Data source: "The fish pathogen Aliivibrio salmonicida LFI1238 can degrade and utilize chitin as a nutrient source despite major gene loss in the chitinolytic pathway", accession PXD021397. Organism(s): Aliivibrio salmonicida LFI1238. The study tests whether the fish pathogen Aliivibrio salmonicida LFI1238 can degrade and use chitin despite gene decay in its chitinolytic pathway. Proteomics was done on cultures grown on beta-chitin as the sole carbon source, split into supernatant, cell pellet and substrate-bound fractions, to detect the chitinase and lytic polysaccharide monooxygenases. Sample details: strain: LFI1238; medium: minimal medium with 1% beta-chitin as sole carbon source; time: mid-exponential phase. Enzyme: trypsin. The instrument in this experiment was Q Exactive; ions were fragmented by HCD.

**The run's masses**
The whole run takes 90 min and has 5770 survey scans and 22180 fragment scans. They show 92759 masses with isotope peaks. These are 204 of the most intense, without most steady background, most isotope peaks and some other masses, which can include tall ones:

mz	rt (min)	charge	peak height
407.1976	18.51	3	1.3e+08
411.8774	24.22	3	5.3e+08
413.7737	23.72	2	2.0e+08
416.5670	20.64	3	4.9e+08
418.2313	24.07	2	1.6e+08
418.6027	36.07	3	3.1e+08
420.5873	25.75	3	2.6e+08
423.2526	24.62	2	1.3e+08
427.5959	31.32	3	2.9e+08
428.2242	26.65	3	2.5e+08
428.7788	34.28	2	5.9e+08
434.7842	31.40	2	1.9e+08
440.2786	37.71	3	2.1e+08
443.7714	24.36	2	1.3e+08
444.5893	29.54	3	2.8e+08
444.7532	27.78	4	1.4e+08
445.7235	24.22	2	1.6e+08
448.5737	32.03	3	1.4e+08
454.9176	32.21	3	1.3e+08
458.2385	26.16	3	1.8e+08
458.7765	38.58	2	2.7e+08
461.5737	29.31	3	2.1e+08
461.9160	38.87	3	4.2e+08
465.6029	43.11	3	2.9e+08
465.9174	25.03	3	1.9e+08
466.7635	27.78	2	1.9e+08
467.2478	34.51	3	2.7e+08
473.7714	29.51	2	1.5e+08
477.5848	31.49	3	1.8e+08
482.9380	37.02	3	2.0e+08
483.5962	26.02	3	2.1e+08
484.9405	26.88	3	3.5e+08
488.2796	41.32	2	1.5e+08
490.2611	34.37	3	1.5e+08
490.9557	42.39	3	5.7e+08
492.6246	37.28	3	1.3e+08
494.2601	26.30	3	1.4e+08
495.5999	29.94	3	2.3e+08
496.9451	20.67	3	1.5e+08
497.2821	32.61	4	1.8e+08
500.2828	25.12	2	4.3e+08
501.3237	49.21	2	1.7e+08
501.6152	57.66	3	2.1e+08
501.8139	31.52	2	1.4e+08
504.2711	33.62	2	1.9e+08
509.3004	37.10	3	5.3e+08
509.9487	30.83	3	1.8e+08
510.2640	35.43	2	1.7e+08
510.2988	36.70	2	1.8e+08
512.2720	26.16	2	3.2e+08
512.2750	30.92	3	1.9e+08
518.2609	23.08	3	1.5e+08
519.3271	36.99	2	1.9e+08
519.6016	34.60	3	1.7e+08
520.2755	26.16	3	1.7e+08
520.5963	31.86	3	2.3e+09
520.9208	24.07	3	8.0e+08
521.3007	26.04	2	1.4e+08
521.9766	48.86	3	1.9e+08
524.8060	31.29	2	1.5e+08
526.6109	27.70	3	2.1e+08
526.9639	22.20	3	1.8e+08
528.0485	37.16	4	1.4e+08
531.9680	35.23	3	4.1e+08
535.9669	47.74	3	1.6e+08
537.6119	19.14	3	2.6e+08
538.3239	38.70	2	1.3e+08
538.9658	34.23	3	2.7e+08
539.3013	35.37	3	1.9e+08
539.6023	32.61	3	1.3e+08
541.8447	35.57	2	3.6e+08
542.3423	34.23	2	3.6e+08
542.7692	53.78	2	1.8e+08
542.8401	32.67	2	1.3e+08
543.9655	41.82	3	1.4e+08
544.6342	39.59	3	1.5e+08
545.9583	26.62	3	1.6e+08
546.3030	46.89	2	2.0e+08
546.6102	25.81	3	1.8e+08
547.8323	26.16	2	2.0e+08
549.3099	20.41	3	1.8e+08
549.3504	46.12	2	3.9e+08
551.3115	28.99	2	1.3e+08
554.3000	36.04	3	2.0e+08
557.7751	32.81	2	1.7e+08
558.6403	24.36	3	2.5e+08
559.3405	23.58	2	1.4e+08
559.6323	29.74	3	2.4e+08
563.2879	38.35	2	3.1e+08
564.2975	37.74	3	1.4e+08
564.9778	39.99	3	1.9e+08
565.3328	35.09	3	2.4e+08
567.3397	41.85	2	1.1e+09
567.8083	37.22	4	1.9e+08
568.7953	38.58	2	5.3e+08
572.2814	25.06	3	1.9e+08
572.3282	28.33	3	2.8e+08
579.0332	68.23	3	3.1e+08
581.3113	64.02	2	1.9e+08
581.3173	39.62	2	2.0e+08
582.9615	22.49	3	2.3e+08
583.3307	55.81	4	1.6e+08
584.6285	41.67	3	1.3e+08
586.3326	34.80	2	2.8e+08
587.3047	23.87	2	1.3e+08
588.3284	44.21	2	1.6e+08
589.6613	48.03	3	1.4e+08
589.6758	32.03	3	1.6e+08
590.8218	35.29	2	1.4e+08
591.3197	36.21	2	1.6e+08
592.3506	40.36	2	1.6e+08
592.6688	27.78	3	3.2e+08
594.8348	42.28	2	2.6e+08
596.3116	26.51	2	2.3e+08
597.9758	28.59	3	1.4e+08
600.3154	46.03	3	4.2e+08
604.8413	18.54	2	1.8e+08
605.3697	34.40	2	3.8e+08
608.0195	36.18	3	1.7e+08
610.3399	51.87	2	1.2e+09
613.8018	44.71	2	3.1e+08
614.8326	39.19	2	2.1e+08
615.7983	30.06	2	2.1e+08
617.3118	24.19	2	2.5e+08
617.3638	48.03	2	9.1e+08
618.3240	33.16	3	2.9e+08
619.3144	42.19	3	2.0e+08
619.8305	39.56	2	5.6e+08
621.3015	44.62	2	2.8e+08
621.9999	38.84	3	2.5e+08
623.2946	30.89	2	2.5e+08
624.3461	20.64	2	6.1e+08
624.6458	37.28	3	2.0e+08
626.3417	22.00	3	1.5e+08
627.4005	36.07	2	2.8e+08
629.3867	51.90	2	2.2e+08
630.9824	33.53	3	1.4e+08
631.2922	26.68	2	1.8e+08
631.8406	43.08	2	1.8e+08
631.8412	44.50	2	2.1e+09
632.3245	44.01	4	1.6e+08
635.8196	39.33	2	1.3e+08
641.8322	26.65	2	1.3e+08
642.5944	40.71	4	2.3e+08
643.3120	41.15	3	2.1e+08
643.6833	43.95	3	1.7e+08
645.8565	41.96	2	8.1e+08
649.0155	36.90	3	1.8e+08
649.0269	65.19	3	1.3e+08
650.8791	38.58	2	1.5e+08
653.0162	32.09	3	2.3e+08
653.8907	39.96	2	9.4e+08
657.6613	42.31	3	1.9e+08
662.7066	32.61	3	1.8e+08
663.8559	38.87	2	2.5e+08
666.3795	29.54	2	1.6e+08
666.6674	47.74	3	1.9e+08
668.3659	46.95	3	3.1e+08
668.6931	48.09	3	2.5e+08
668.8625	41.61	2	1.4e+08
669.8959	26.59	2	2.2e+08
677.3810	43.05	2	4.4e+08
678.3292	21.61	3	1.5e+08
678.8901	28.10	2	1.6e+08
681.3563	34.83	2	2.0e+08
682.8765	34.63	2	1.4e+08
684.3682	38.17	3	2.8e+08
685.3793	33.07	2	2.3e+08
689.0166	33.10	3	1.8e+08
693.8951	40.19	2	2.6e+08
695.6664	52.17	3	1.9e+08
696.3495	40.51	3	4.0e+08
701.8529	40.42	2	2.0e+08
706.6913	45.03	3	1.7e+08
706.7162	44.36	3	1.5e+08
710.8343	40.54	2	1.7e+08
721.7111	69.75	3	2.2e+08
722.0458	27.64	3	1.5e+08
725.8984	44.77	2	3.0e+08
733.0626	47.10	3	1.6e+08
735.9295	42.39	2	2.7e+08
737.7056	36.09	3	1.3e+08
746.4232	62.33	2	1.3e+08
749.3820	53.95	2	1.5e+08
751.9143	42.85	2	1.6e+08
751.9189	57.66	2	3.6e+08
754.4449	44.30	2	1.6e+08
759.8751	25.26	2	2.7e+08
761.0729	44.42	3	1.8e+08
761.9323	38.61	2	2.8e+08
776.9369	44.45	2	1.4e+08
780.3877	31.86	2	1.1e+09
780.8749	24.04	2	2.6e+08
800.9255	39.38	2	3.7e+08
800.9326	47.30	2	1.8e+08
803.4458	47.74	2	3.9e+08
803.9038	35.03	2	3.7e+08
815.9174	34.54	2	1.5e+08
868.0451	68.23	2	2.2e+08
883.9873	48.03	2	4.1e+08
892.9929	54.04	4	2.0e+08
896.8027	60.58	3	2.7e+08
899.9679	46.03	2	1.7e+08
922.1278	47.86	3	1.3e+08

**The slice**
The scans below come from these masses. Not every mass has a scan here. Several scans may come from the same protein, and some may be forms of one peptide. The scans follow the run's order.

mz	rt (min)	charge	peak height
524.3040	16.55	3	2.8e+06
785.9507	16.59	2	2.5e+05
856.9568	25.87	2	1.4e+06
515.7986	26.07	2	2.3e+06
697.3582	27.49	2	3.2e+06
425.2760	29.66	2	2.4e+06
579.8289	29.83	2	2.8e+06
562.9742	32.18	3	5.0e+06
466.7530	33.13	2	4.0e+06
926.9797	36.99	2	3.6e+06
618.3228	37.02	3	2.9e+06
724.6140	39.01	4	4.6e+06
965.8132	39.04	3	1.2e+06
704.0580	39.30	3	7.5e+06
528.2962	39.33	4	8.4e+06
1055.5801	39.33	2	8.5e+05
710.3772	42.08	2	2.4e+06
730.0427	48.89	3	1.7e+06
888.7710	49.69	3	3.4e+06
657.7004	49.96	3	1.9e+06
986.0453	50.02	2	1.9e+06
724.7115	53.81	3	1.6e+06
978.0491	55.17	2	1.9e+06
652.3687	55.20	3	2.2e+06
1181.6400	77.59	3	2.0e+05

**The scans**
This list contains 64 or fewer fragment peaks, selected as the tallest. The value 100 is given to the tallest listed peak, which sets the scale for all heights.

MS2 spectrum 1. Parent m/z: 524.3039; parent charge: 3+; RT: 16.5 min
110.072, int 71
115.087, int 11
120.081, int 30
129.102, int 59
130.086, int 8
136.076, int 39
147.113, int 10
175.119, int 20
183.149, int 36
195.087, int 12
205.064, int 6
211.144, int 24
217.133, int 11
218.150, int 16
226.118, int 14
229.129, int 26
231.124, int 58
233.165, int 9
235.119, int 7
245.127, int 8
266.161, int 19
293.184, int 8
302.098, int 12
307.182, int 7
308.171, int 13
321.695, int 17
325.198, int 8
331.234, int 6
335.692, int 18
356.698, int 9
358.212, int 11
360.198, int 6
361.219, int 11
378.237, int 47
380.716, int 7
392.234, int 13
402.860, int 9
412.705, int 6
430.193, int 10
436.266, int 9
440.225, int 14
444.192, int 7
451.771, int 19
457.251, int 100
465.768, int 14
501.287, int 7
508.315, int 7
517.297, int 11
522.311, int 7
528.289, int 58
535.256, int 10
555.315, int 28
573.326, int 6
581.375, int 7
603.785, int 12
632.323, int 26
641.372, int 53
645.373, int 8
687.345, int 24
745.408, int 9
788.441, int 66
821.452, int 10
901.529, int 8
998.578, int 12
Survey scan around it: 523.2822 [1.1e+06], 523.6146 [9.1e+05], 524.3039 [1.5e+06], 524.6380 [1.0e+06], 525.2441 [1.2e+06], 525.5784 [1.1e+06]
Top candidate: LGHKHPLFLAPQGR - almost certain
Source protein: Penicillin-binding protein activator LpoA (lpoA, B6ELI5)
Marked peaks: 457.25: y4, 110.07: H immonium, 788.44: y7, 528.29: y5, 641.37: y6, 183.15: int. PL-CO, 120.08: F immonium, 555.32: b5-H2O, 229.13: y4^2, 211.14: int. PL, 175.12: y1, 266.16: int. HK, 335.69: b6^2, 226.12: int. PQ, 465.77: b8^2, 440.23: y4-NH3, 392.23: b7^2, 308.17: b3, 195.09: int. GH, 998.58: y9, 358.21: int. PLF, 436.27: b4, 901.53: y8, 235.12: int. HP, 522.31: b9^2, 360.20: y3, 573.33: b5

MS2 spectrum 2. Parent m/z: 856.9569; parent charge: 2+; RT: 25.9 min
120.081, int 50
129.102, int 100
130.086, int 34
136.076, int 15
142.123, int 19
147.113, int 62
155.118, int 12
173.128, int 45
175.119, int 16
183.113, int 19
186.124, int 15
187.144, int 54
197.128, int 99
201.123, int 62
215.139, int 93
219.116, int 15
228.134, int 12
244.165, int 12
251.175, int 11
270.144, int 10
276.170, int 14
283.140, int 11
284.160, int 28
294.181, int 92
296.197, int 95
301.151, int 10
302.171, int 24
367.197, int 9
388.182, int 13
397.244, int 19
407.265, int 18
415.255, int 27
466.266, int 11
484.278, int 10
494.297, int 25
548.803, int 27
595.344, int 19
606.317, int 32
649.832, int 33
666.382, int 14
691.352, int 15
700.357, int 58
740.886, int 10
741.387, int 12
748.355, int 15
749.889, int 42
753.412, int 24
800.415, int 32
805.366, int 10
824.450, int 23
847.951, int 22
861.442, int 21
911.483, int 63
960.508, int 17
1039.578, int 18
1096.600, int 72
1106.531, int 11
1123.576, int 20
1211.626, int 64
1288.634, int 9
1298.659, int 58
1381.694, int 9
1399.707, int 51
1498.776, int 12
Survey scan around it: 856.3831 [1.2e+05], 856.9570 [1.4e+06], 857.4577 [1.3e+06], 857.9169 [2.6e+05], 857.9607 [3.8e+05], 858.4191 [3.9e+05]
Top candidate: no peptide assigned

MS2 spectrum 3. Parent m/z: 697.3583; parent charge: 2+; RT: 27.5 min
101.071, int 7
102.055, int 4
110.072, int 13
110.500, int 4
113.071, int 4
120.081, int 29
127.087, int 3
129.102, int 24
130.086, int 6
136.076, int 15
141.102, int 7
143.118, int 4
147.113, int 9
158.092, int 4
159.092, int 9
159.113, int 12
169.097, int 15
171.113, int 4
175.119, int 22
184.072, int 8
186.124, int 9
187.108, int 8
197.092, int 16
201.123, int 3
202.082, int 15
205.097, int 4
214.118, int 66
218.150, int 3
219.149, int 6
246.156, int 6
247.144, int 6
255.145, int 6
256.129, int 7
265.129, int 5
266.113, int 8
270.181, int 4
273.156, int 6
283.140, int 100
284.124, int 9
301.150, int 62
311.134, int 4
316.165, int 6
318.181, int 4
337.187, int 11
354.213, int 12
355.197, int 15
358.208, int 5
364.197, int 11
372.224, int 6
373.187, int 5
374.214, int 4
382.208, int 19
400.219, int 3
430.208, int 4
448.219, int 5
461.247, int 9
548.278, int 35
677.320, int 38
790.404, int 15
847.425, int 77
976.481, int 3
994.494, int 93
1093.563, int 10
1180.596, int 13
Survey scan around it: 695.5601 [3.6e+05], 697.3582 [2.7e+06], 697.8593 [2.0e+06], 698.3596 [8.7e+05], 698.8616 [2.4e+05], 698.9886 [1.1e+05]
Top candidate: VNSVFGLESSQAR - almost certain
Source protein: Penicillin-binding protein activator LpoA (lpoA, B6ELI5)
Marked peaks: 283.14: b3-H2O, 994.49: y9, 847.43: y8, 214.12: b2, 301.15: b3, 677.32: y6, 548.28: y5, 120.08: F immonium, 175.12: y1, 382.21: b4-H2O, 197.09: b2-NH3, 790.40: y7, 169.10: int. SV-H2O, 202.08: int. NS, 1180.60: y11, 159.11: int. SV-CO, 1093.56: y10, 461.25: y4, 186.12: a2, 284.12: b3-NH3, 187.11: int. SV, 184.07: int. NS-H2O, 101.07: Q immonium, 219.15: int. VF-CO, 273.16: a3, 246.16: y2, 372.22: a4, 247.14: int. VF, 448.22: int. NSVF, 102.06: E immonium, 143.12: int. GL-CO, 374.21: y3, 171.11: int. GL, 205.10: int. FG, 158.09: y1-NH3, 318.18: int. FGL, 976.48: y9-H2O, 400.22: b4

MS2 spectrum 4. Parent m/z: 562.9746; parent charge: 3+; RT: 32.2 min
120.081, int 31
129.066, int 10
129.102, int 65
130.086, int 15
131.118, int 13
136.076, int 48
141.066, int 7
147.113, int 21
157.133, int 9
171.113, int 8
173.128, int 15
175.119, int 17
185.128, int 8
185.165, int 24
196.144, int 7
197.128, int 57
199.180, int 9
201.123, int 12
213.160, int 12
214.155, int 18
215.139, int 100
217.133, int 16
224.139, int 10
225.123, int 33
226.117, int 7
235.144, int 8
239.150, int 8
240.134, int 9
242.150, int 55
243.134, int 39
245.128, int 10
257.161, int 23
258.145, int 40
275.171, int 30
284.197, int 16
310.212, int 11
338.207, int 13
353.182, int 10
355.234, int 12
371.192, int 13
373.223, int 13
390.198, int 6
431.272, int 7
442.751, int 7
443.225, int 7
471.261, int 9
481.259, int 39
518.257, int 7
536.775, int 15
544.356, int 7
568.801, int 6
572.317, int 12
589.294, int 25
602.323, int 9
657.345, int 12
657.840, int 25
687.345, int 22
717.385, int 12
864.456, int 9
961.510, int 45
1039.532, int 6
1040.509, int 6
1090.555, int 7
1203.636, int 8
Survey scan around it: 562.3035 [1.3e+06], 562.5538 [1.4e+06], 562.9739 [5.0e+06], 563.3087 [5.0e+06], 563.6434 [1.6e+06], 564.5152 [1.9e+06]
Top candidate: ELIQLEPFKAQDQK - almost certain
Source protein: Penicillin-binding protein activator LpoA (lpoA, B6ELI5)
Marked peaks: 215.14: a2, 129.10: y1-H2O, 242.15: int. IQ, 961.51: y8, 258.15: y2-NH3, 481.26: y8^2, 243.13: b2, 225.12: b2-H2O, 120.08: F immonium, 275.17: y2, 589.29: y5, 657.84: y11-NH3^2, 257.16: y2-H2O, 687.35: int. PFKAQD, 147.11: y1, 214.16: int. IQ-CO, 217.13: int. PF-CO, 536.78: y9-H2O^2, 130.09: y1-NH3, 338.21: b3-H2O, 373.22: int. PFK, 371.19: int. QLE, 717.39: y6, 572.32: int. PFKAQ, 657.35: y11-H2O^2, 355.23: int. LIQ, 245.13: int. PF, 353.18: int. QLE-H2O, 602.32: y10^2, 864.46: y7, 1203.64: y10, 1090.56: y9, 518.26: y4, 443.23: int. KAQD, 390.20: y3

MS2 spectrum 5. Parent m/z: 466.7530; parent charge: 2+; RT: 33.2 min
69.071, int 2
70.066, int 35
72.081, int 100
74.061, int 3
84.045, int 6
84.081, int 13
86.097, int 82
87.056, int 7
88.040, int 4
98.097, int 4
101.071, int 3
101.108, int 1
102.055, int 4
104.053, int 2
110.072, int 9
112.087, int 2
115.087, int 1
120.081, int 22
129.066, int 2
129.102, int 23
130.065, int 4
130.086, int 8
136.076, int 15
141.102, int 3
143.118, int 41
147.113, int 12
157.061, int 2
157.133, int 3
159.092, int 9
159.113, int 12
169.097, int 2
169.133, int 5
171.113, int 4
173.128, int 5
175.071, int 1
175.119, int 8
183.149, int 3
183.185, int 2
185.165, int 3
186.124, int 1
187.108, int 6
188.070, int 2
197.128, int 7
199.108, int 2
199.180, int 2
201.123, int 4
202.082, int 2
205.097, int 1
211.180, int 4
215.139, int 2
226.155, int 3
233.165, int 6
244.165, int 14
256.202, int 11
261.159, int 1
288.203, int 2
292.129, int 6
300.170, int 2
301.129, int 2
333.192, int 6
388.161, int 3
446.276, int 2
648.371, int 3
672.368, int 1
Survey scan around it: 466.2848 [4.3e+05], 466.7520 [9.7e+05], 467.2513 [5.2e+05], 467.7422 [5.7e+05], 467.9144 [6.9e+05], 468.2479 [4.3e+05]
Top candidate: VSNWLWK - highly likely
Source protein: Serine acetyltransferase (cysE, B6EN66)
Marked peaks: 72.08: V immonium, 86.10: L/I immonium, 129.10: y1-H2O, 84.08: K-NH3 immonium, 159.11: a2, 147.11: y1, 159.09: W immonium, 130.09: y1-NH3, 87.06: N immonium, 333.19: y2, 187.11: b2, 388.16: int. SNW, 446.28: y3, 202.08: int. SN, 300.17: int. WL, 301.13: int. NW, 169.10: b2-H2O, 101.11: K immonium

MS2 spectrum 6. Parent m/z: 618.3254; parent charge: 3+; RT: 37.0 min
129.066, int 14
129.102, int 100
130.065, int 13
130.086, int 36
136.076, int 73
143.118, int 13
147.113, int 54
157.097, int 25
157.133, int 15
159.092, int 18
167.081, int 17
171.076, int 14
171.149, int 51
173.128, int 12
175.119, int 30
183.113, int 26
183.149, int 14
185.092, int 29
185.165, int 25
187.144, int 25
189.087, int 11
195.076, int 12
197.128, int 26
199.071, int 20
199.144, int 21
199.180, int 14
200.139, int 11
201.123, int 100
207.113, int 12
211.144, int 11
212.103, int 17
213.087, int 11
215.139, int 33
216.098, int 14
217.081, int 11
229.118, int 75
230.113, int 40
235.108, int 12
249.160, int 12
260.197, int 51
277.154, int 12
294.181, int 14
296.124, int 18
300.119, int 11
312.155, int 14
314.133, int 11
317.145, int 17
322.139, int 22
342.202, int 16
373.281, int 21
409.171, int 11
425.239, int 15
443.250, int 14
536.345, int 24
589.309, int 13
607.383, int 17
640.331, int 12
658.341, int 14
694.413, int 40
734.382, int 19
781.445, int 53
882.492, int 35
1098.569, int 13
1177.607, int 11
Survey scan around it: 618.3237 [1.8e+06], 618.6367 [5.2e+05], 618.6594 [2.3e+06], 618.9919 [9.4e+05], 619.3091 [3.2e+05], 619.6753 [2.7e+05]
Top candidate: LDITQSPSETSSAYILK - almost certain
Source protein: Penicillin-binding protein activator LpoA (lpoA, B6ELI5)
Marked peaks: 201.12: a2, 129.10: y1-H2O, 229.12: b2, 136.08: Y immonium, 147.11: y1, 781.45: y7, 260.20: y2, 694.41: y6, 230.11: int. TQ, 130.09: y1-NH3, 882.49: y8, 215.14: int. IT, 185.09: int. SP, 197.13: int. IT-H2O, 157.10: int. SP-CO, 187.14: y3^2, 536.35: y4, 322.14: int. SAY, 373.28: y3, 199.07: int. SE-H2O, 296.12: int. PSE-H2O, 607.38: y5, 212.10: int. TQ-H2O, 317.15: int. TQS, 167.08: int. SP-H2O, 342.20: b3, 425.24: b4-H2O, 216.10: int. QS, 658.34: b6, 171.08: int. TS-H2O, 443.25: b4, 1098.57: y10, 589.31: y11-H2O^2, 277.15: int. YI, 249.16: int. YI-CO, 235.11: int. AY, 207.11: int. AY-CO, 640.33: b6-H2O, 409.17: int. SSAY, 189.09: int. TS, 1177.61: y11-H2O, 314.13: int. PSE, 217.08: int. SE

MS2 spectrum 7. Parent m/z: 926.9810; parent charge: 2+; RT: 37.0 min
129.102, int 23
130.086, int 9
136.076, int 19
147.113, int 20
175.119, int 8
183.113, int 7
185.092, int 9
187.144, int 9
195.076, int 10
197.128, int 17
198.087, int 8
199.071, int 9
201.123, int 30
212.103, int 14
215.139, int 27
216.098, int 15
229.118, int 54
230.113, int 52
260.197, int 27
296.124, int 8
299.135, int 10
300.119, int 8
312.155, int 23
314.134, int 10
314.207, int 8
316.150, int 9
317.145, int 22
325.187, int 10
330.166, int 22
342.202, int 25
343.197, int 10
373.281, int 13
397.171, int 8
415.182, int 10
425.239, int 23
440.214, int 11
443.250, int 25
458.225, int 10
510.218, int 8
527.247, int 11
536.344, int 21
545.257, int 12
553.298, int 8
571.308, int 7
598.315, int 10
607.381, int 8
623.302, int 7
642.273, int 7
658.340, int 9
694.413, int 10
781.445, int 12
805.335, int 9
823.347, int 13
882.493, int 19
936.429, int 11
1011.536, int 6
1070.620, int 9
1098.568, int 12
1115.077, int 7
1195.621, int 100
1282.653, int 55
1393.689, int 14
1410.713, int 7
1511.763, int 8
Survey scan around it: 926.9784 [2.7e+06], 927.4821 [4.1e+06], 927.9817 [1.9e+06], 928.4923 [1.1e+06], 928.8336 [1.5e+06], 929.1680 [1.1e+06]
The same neutral mass as scan 6, at another charge and at about the same time. Recurring here: that scan's y2, y3, y4, y5, y6, y7, y8 and y10.
Top candidate: LDITQSPSETSSAYILK - almost certain
Source protein: Penicillin-binding protein activator LpoA (lpoA, B6ELI5)
Marked peaks: 1195.62: y11, 1282.65: y12, 229.12: b2, 230.11: int. TQ, 201.12: a2, 260.20: y2, 215.14: int. IT, 443.25: b4, 342.20: b3, 129.10: y1-H2O, 312.16: int. DIT-H2O, 425.24: b4-H2O, 330.17: int. DIT, 317.15: int. TQS, 536.34: y4, 147.11: y1, 882.49: y8, 136.08: Y immonium, 197.13: int. IT-H2O, 216.10: int. QS, 212.10: int. TQ-H2O, 1393.69: y13-NH3, 373.28: y3, 781.45: y7, 1098.57: y10, 314.13: int. PSE, 325.19: int. ITQ-H2O, 415.18: int. PSET, 458.23: int. DITQ, 343.20: int. ITQ, 694.41: y6, 299.14: int. TQS-H2O, 598.32: y11^2, 185.09: int. SP, 187.14: int. IT-CO, 130.09: y1-NH3, 658.34: b6, 607.38: y5, 198.09: int. QS-H2O, 1511.76: y14, 314.21: a3, 296.12: int. PSE-H2O, 553.30: b5-H2O, 571.31: b5, 1410.71: y13, 1011.54: y9

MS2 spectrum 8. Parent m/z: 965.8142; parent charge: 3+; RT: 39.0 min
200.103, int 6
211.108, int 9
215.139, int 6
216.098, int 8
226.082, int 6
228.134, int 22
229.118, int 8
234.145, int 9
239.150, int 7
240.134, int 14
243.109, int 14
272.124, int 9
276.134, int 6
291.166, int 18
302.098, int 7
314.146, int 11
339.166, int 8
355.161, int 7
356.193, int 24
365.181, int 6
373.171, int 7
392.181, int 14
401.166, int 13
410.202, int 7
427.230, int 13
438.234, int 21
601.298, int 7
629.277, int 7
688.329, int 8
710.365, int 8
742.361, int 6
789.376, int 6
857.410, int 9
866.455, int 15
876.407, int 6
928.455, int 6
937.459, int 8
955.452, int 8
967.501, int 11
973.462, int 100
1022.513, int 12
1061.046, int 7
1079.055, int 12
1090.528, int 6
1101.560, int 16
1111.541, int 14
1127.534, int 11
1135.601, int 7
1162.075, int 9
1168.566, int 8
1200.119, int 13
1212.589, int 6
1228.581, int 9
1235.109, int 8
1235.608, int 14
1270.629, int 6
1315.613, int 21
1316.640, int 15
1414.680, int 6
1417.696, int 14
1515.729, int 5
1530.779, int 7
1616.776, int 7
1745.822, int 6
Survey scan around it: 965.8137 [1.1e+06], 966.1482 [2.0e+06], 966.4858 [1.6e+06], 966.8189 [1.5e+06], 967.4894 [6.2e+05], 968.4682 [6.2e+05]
Top candidate: LNQAFSDKWFQLTSQKPSTSYFGSK - almost certain
Source protein: Penicillin-binding protein activator LpoA (lpoA, B6ELI5)
Marked peaks: 973.46: y9, 356.19: b3, 228.13: b2, 438.23: y4, 291.17: y3, 1101.56: y10, 1316.64: y12, 1235.61: y21^2 M+1, 1417.70: y13, 243.11: int. NQ, 427.23: b4, 314.15: int. NQA, 211.11: b2-NH3, 234.15: y2, 955.45: y9-H2O, 216.10: int. SQ, 339.17: b3-NH3, 688.33: y6, 1235.11: y21^2, 1530.78: y14, 601.30: y5, 373.17: int. PSTS, 410.20: b4-NH3, 1270.63: y22^2, 1090.53: b9, 876.41: y8, 215.14: int. LT, 276.13: int. FQ, 1212.59: y11-NH3, 789.38: y7, 200.10: int. QA

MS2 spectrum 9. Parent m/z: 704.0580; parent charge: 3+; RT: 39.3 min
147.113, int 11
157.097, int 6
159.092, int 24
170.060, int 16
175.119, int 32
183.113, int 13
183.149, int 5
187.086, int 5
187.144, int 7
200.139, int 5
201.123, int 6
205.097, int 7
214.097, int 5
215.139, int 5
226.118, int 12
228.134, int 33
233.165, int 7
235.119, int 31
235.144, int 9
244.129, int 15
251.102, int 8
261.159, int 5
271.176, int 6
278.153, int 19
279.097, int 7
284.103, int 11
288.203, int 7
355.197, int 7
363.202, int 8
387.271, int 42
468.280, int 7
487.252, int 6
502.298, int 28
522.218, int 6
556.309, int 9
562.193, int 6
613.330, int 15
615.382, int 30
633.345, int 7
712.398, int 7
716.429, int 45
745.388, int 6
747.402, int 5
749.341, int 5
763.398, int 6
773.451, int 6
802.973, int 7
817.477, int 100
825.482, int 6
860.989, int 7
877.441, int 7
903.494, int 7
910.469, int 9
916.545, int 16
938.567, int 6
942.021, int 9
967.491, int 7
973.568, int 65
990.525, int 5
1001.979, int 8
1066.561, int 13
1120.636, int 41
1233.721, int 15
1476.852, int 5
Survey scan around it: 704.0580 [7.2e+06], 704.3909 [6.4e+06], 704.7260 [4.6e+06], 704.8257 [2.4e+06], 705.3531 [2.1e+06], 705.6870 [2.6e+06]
Top candidate: AGVYDKNKLFGVTTLDVIR with an M+1 precursor - highly likely
Source protein: Malate dehydrogenase (mdh, B6EL39)
Marked peaks: 817.48: y7, 973.57: y9, 716.43: y6, 387.27: y3, 1120.64: y10, 228.13: b3, 175.12: y1, 615.38: y5, 502.30: y4, 916.55: y8, 1233.72: y11, 244.13: int. DK, 183.11: int. VT-H2O, 251.10: int. YD-CO, 288.20: y2, 205.10: int. FG, 233.17: int. LF-CO, 187.14: int. TL-CO, 279.10: int. YD, 201.12: int. VT, 157.10: int. GV, 271.18: y2-NH3, 261.16: int. LF, 200.14: a3, 215.14: int. TL
Another precursor seems to contribute: IPTGVLLVGPPGTGK/2 at m/z 703.42, with 147.11: y1, 468.28: b5, 556.31: y6, 613.33: y7, 712.40: y8, 825.48: y9, 938.57: y10

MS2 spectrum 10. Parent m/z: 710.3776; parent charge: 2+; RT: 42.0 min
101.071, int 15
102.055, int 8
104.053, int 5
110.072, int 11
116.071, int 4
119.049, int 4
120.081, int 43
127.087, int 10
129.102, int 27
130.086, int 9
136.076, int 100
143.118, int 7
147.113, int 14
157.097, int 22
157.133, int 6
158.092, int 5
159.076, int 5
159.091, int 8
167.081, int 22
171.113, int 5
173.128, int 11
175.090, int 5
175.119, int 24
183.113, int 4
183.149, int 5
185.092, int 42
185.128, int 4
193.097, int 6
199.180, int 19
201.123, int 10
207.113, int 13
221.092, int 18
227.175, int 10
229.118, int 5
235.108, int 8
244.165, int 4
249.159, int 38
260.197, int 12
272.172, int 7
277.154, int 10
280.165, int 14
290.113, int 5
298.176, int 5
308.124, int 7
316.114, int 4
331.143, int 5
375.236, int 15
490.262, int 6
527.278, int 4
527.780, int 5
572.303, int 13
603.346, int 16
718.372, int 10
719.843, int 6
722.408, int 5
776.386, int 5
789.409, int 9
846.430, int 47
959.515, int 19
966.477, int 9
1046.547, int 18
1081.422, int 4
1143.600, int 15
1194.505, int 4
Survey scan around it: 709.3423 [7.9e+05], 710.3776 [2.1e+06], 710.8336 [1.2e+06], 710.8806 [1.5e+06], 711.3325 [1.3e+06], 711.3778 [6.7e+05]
Top candidate: YLPSIGADIDLSR - almost certain
Source protein: Putative hydro-lyase VSAL_I1435 (VSAL_I1435, B6EKU7)
Marked peaks: 136.08: Y immonium, 846.43: y8, 185.09: int. PS, 249.16: a2, 175.12: y1, 157.10: int. PS-CO, 167.08: int. PS-H2O, 959.52: y9, 1046.55: y10, 603.35: y5, 1143.60: y11, 375.24: y3, 280.17: int. LPS-H2O, 572.30: y11^2, 173.13: int. SI-CO, 201.12: int. SI, 718.37: y6, 277.15: b2, 789.41: y7, 143.12: int. IG-CO, 490.26: y4, 298.18: int. LPS, 229.12: int. DI, 158.09: y1-NH3, 171.11: int. IG, 183.11: int. SI-H2O

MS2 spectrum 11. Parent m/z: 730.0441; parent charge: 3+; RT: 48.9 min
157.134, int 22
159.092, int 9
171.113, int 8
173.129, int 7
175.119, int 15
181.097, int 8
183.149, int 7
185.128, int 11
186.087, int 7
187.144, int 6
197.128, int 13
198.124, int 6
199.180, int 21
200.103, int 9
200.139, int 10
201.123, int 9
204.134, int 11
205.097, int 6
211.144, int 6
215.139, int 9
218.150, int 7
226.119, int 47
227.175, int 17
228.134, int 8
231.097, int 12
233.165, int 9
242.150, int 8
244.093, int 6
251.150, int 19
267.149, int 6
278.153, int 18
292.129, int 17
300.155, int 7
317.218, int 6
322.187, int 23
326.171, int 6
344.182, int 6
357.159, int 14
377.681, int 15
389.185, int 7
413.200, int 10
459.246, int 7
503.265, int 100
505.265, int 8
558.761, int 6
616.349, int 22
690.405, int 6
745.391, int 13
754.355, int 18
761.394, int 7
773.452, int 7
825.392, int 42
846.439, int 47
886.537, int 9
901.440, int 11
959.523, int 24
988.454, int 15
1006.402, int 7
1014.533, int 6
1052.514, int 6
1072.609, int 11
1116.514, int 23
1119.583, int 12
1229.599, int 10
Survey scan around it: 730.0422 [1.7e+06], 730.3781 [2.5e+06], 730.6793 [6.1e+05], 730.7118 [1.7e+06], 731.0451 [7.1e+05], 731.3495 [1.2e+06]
Top candidate: LHALGM[+15.9949]DAYQLITELPQMK - almost certain
Source protein: Penicillin-binding protein activator LpoA (lpoA, B6ELI5)
Marked peaks: 503.27: y4, 226.12: int. PQ, 846.44: y7, 825.39: b8, 959.52: y8, 1116.51: b10, 322.19: b3, 157.13: int. AL-CO, 616.35: y5, 199.18: int. LI-CO, 251.15: b2, 754.36: b7, 278.15: y2, 227.18: int. LI, 292.13: int. YQ, 988.45: b9, 377.68: b7^2, 357.16: int. PQM, 745.39: y6, 197.13: int. IT-H2O, 231.10: int. TE, 1072.61: y9, 185.13: int. AL, 413.20: b8^2, 1229.60: b11, 215.14: int. IT, 171.11: int. LG, 242.15: int. QL, 761.39: b8-CH4SO, 389.19: y3-NH3, 183.15: int. LP-CO, 1052.51: b10-CH4SO, 211.14: int. LP, 558.76: b10^2, 344.18: int. ITE, 198.12: int. PQ-CO, 187.14: int. IT-CO, 326.17: int. ITE-H2O

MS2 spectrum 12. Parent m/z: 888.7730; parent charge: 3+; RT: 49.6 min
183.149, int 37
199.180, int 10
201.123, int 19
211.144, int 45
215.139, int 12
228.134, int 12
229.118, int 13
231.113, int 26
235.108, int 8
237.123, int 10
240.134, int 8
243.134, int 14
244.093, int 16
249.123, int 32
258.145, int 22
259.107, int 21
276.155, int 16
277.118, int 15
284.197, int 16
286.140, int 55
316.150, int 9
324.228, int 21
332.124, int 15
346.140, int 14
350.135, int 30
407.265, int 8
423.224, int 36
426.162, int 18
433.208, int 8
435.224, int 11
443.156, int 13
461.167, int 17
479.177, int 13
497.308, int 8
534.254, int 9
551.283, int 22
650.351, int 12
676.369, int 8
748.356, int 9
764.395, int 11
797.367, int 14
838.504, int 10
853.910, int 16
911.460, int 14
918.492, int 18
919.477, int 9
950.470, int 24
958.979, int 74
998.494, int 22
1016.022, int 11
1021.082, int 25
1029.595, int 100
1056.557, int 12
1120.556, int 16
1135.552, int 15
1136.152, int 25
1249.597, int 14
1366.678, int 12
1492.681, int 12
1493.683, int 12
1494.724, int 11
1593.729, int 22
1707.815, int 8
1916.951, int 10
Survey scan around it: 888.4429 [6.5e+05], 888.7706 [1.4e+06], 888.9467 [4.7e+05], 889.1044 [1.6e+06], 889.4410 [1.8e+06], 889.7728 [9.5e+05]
Top candidate: GVEFSDIPLLTNENHSFNVQFEK - almost certain
Source protein: Penicillin-binding protein activator LpoA (lpoA, B6ELI5)
Marked peaks: 958.98: y16^2, 286.14: b3, 423.22: y3, 350.14: int. FSD, 950.47: y16-NH3^2, 998.49: y8, 551.28: y4, 258.15: a3, 1593.73: y13, 324.23: int. IPL, 853.91: y14^2, 276.16: y2, 332.12: int. FSD-H2O, 1135.55: y9, 911.46: y7, 1249.60: y10, 797.37: y13^2, 479.18: int. EFSD, 1493.68: y12 M+1, 1492.68: y12, 650.35: y5, 764.40: y6, 1916.95: y16, 534.25: y4-NH3, 316.15: int. SDI, 748.36: b7, 433.21: b4

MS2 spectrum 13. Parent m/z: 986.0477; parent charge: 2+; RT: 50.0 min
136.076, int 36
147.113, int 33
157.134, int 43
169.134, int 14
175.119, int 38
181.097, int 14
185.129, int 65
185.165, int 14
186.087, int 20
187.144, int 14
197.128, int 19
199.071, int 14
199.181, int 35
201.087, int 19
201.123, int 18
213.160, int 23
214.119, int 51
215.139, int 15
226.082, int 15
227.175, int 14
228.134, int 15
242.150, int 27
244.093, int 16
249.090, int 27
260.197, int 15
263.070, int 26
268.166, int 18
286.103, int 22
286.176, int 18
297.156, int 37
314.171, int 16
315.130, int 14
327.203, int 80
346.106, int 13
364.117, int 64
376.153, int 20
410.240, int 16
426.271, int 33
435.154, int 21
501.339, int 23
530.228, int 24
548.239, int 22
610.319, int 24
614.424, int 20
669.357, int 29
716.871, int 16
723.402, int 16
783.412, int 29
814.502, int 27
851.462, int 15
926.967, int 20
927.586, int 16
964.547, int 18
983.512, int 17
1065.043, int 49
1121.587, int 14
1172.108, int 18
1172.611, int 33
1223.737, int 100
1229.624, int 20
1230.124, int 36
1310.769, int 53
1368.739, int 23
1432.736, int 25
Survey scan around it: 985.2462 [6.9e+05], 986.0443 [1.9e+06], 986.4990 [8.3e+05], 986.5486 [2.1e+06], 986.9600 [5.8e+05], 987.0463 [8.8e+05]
Top candidate: LATM[+15.9949]DLSPAQIAEIQLIK - almost certain
Source protein: Penicillin-binding protein activator LpoA (lpoA, B6ELI5)
Marked peaks: 1223.74: y11, 185.13: b2, 364.12: int. TM[+15.9949]D, 1310.77: y12, 157.13: a2, 297.16: int. PAQ, 147.11: y1, 814.50: y7, 530.23: b5-H2O, 610.32: int. PAQIAE, 501.34: y4, 548.24: b5, 435.15: int. ATM[+15.9949]D, 376.15: int. M[+15.9949]DL, 614.42: y5, 268.17: b3-H2O, 286.18: b3, 410.24: int. PAQI, 314.17: int. IAE, 927.59: y8, 260.20: y2, 346.11: int. TM[+15.9949]D-H2O

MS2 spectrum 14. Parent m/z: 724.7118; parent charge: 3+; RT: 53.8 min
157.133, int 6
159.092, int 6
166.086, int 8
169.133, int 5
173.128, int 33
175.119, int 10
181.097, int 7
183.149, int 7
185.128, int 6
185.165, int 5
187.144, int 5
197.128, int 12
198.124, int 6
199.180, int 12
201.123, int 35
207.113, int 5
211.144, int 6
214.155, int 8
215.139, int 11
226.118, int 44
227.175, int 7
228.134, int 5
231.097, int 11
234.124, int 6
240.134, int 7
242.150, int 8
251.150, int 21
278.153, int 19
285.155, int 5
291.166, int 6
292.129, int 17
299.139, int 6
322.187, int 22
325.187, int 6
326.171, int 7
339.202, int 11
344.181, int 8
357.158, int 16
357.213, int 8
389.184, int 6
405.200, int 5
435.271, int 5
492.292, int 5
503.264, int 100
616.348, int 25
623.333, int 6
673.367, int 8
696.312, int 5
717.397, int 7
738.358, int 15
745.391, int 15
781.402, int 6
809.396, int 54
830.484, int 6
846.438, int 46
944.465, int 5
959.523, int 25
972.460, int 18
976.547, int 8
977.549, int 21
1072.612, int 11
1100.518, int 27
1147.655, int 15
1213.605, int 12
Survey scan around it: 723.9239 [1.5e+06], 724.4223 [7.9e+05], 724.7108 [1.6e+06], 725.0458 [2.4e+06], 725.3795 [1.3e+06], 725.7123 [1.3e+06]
Relative to scan 11, the neutral mass is about 16.00 Da lighter. The peaks in common include that scan's b3, y2, y4, y5, y6, y7, y8 and y9. Moved by the same mass, divided by the ion's charge: scan 11's b7 to 738.36, b8 to 809.40, b8^2 to 405.20, b9 to 972.46, b10 to 1100.52.
Top candidate: LHALGMDAYQLITELPQMK - almost certain
Source protein: Penicillin-binding protein activator LpoA (lpoA, B6ELI5)
Marked peaks: 503.26: y4, 809.40: b8, 846.44: y7, 226.12: int. PQ, 1100.52: b10, 959.52: y8, 616.35: y5, 322.19: b3, 251.15: b2, 278.15: y2, 972.46: b9, 292.13: int. YQ, 357.16: int. PQM, 745.39: y6, 738.36: b7, 197.13: int. IT-H2O, 1213.61: b11, 199.18: int. LI-CO, 231.10: int. TE, 215.14: int. IT, 1072.61: y9, 339.20: int. LPQ, 242.15: int. QL, 673.37: y11-H2O^2, 344.18: int. ITE, 214.16: int. QL-CO, 183.15: int. LP-CO, 227.18: int. LI, 326.17: int. ITE-H2O, 623.33: b6, 389.18: y3-NH3, 781.40: a8, 157.13: int. AL-CO, 185.13: int. AL, 198.12: int. PQ-CO, 211.14: int. LP, 492.29: b5, 435.27: b4, 944.47: a9, 405.20: b8^2, 187.14: int. IT-CO

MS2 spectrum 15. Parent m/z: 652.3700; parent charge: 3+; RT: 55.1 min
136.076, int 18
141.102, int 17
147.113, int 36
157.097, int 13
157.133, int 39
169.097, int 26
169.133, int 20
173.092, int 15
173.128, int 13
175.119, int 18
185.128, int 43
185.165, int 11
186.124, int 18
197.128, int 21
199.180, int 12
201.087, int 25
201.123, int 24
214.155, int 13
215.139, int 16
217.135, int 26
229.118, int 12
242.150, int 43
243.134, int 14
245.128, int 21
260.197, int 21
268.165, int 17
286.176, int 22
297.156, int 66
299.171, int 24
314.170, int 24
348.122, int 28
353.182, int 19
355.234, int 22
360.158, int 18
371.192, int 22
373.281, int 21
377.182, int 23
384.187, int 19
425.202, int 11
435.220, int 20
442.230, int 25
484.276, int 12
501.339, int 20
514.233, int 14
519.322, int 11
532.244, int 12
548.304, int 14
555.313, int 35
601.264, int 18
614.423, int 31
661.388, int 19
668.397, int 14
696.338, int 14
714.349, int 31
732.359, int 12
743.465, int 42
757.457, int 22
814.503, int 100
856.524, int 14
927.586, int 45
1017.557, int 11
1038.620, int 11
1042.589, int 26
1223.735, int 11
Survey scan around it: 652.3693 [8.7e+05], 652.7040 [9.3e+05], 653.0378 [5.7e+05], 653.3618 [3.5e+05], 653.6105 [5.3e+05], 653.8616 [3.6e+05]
Compared with scan 13, this peptide measures about 15.99 Da lighter. The peaks in common include that scan's b3, y1, y2, y4, y5, y7, y8 and y11. Shifted by that mass: that scan's b5 to 532.24.
Top candidate: LATMDLSPAQIAEIQLIK - almost certain
Source protein: Penicillin-binding protein activator LpoA (lpoA, B6ELI5)
Marked peaks: 814.50: y7, 297.16: int. PAQ, 927.59: y8, 185.13: b2, 743.47: y6, 157.13: a2, 147.11: y1, 714.35: b7-H2O, 614.42: y5, 348.12: int. TMD, 442.23: int. QIAE, 314.17: int. IAE, 355.23: int. IQL, 286.18: b3, 371.19: int. EIQ, 373.28: y3, 260.20: y2, 501.34: y4, 353.18: int. EIQ-H2O, 384.19: int. SPAQ, 360.16: int. MDL, 268.17: b3-H2O, 514.23: b5-H2O, 484.28: int. EIQL, 732.36: b7, 532.24: b5, 1038.62: y9-NH3, 519.32: y9-H2O^2, 1223.74: y11
Another precursor seems to contribute: NALVAALGEDKANNLVDQILLGSGSK/4 at m/z 653.36, with 299.17: b3, 435.22: y5, 548.30: y6, 661.39: y7, 1017.56: y10

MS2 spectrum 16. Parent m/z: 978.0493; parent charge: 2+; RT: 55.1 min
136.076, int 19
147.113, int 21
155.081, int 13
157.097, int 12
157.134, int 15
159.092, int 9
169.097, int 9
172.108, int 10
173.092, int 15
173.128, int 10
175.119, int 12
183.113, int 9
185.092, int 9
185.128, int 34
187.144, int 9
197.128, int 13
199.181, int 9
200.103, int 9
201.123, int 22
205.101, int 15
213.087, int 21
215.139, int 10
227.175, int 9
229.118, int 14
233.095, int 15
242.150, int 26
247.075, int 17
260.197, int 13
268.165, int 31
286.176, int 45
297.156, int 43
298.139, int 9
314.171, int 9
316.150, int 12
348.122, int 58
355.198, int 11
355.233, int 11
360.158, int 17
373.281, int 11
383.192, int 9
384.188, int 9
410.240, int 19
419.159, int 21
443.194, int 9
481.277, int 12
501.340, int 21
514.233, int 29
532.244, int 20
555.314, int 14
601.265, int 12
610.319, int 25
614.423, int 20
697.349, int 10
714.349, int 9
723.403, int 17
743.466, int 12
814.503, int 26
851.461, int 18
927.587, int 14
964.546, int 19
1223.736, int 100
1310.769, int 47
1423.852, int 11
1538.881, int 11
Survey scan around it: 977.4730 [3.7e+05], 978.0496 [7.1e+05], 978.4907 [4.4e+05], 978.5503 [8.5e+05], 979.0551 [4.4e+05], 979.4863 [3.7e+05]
The same neutral mass as scan 15, in a different charge state and at about the same time. Recurring here: scan 15's y2, y3, y4, y5, y6, y7, y8 and y11.
Top candidate: LATMDLSPAQIAEIQLIK - almost certain
Source protein: Penicillin-binding protein activator LpoA (lpoA, B6ELI5)
Marked peaks: 1223.74: y11, 348.12: int. TMD, 1310.77: y12, 286.18: b3, 297.16: int. PAQ, 185.13: b2, 268.17: b3-H2O, 514.23: b5-H2O, 814.50: y7, 242.15: int. QI, 610.32: int. PAQIAE, 201.12: int. LS, 501.34: y4, 419.16: int. ATMD, 147.11: y1, 532.24: b5, 614.42: y5, 410.24: int. PAQI, 360.16: int. MDL, 247.08: int. MD, 157.13: a2, 205.10: int. TM-CO, 173.09: int. AT, 233.10: int. TM, 229.12: int. DL, 927.59: y8, 155.08: int. AT-H2O, 260.20: y2, 743.47: y6, 481.28: int. PAQIA, 157.10: int. SP-CO, 316.15: int. DLS, 373.28: y3, 355.23: int. IQL, 1423.85: y13, 1538.88: y14, 172.11: int. AQ-CO, 173.13: int. LS-CO, 298.14: int. DLS-H2O, 169.10: int. PA, 183.11: int. LS-H2O, 227.18: int. LI, 185.09: int. SP, 199.18: int. LI-CO, 384.19: int. SPAQ, 714.35: b7-H2O, 200.10: int. AQ, 314.17: int. IAE

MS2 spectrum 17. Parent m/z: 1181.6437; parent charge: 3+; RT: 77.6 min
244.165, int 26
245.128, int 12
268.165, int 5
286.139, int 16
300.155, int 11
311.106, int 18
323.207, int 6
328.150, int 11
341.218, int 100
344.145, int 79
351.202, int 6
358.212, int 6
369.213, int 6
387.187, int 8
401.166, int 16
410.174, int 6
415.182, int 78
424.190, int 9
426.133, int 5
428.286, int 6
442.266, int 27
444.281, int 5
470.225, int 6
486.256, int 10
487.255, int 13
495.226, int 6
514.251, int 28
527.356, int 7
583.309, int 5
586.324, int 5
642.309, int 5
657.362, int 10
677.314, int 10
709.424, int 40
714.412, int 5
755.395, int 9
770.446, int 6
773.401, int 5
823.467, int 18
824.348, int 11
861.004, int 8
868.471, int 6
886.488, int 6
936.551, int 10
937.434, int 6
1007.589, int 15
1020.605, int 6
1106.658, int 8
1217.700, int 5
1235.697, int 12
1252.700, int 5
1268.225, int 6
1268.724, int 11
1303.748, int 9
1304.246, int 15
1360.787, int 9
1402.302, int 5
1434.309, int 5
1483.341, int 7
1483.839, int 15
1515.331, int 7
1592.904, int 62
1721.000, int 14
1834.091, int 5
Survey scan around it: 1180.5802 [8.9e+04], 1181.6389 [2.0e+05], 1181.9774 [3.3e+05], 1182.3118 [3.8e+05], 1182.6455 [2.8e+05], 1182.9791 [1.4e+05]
Top candidate: DIDAVYM[+15.9949]IATSGELTLLKPFIEVAINPGITPPK - almost certain
Source protein: Penicillin-binding protein activator LpoA (lpoA, B6ELI5)
Marked peaks: 341.22: y3, 344.15: b3, 415.18: b4, 1592.90: y15, 709.42: y7, 514.25: b5, 442.27: y4, 244.17: y2, 311.11: int. YM[+15.9949], 823.47: y8, 286.14: int. DAV, 1304.25: y25^2 M+1, 1007.59: y10, 1483.84: y28-CH4SO^2 M+1, 1721.00: y16, 487.26: int. PFIE, 1235.70: y12, 245.13: int. PF, 1268.72: y24^2 M+1, 824.35: b7, 300.16: int. IDA, 657.36: int. PFIEVA, 677.31: b6, 486.26: a5, 936.55: y9, 424.19: int. YM[+15.9949]I, 1303.75: y25^2, 1106.66: y11, 387.19: a4, 861.00: y16^2, 1515.33: y28^2, 1483.34: y28-CH4SO^2, 358.21: int. PFI, 323.21: y3-H2O, 937.43: b8, 369.21: int. PGIT, 495.23: int. YM[+15.9949]IA, 410.17: int. VYM[+15.9949], 1268.23: y24^2, 586.32: int. PFIEV, 268.17: int. PGI, 1834.09: y17, 1217.70: y23^2

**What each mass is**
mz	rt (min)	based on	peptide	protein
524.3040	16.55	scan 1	LGHKHPLFLAPQGR	lpoA
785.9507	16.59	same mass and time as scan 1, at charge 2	LGHKHPLFLAPQGR	lpoA
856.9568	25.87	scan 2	unknown	-
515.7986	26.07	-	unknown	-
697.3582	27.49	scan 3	VNSVFGLESSQAR	lpoA
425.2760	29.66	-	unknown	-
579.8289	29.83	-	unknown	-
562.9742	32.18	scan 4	ELIQLEPFKAQDQK	lpoA
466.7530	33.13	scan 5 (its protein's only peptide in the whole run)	VSNWLWK	cysE (rests on one peptide)
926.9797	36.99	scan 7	LDITQSPSETSSAYILK	lpoA
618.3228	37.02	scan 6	LDITQSPSETSSAYILK	lpoA
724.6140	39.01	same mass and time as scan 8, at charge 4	LNQAFSDKWFQLTSQKPSTSYFGSK	lpoA
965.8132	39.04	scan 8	LNQAFSDKWFQLTSQKPSTSYFGSK	lpoA
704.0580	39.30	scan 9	AGVYDKNKLFGVTTLDVIR with an M+1 precursor	mdh
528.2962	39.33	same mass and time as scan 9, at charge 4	AGVYDKNKLFGVTTLDVIR with an M+1 precursor	mdh
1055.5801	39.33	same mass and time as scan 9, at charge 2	AGVYDKNKLFGVTTLDVIR with an M+1 precursor	mdh
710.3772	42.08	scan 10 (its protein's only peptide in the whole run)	YLPSIGADIDLSR	VSAL_I1435 (rests on one peptide)
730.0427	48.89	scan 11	LHALGM[+15.9949]DAYQLITELPQMK	lpoA
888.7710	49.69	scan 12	GVEFSDIPLLTNENHSFNVQFEK	lpoA
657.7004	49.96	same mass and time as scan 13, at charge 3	LATM[+15.9949]DLSPAQIAEIQLIK	lpoA
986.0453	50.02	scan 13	LATM[+15.9949]DLSPAQIAEIQLIK	lpoA
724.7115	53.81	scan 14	LHALGMDAYQLITELPQMK	lpoA
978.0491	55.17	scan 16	LATMDLSPAQIAEIQLIK	lpoA
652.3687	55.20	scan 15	LATMDLSPAQIAEIQLIK	lpoA
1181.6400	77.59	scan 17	DIDAVYM[+15.9949]IATSGELTLLKPFIEVAINPGITPPK	lpoA

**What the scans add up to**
- Scans 1, 3, 4, 6, 7, 8, 11, 12, 13, 14, 15, 16 and 17: 9 peptides of Penicillin-binding protein activator LpoA (lpoA, B6ELI5). These scans cover residues 37-53, 89-106, 159-172, 381-394, 399-423, 430-442, 463-495, 515-537 and 549-567 of its 603 residues.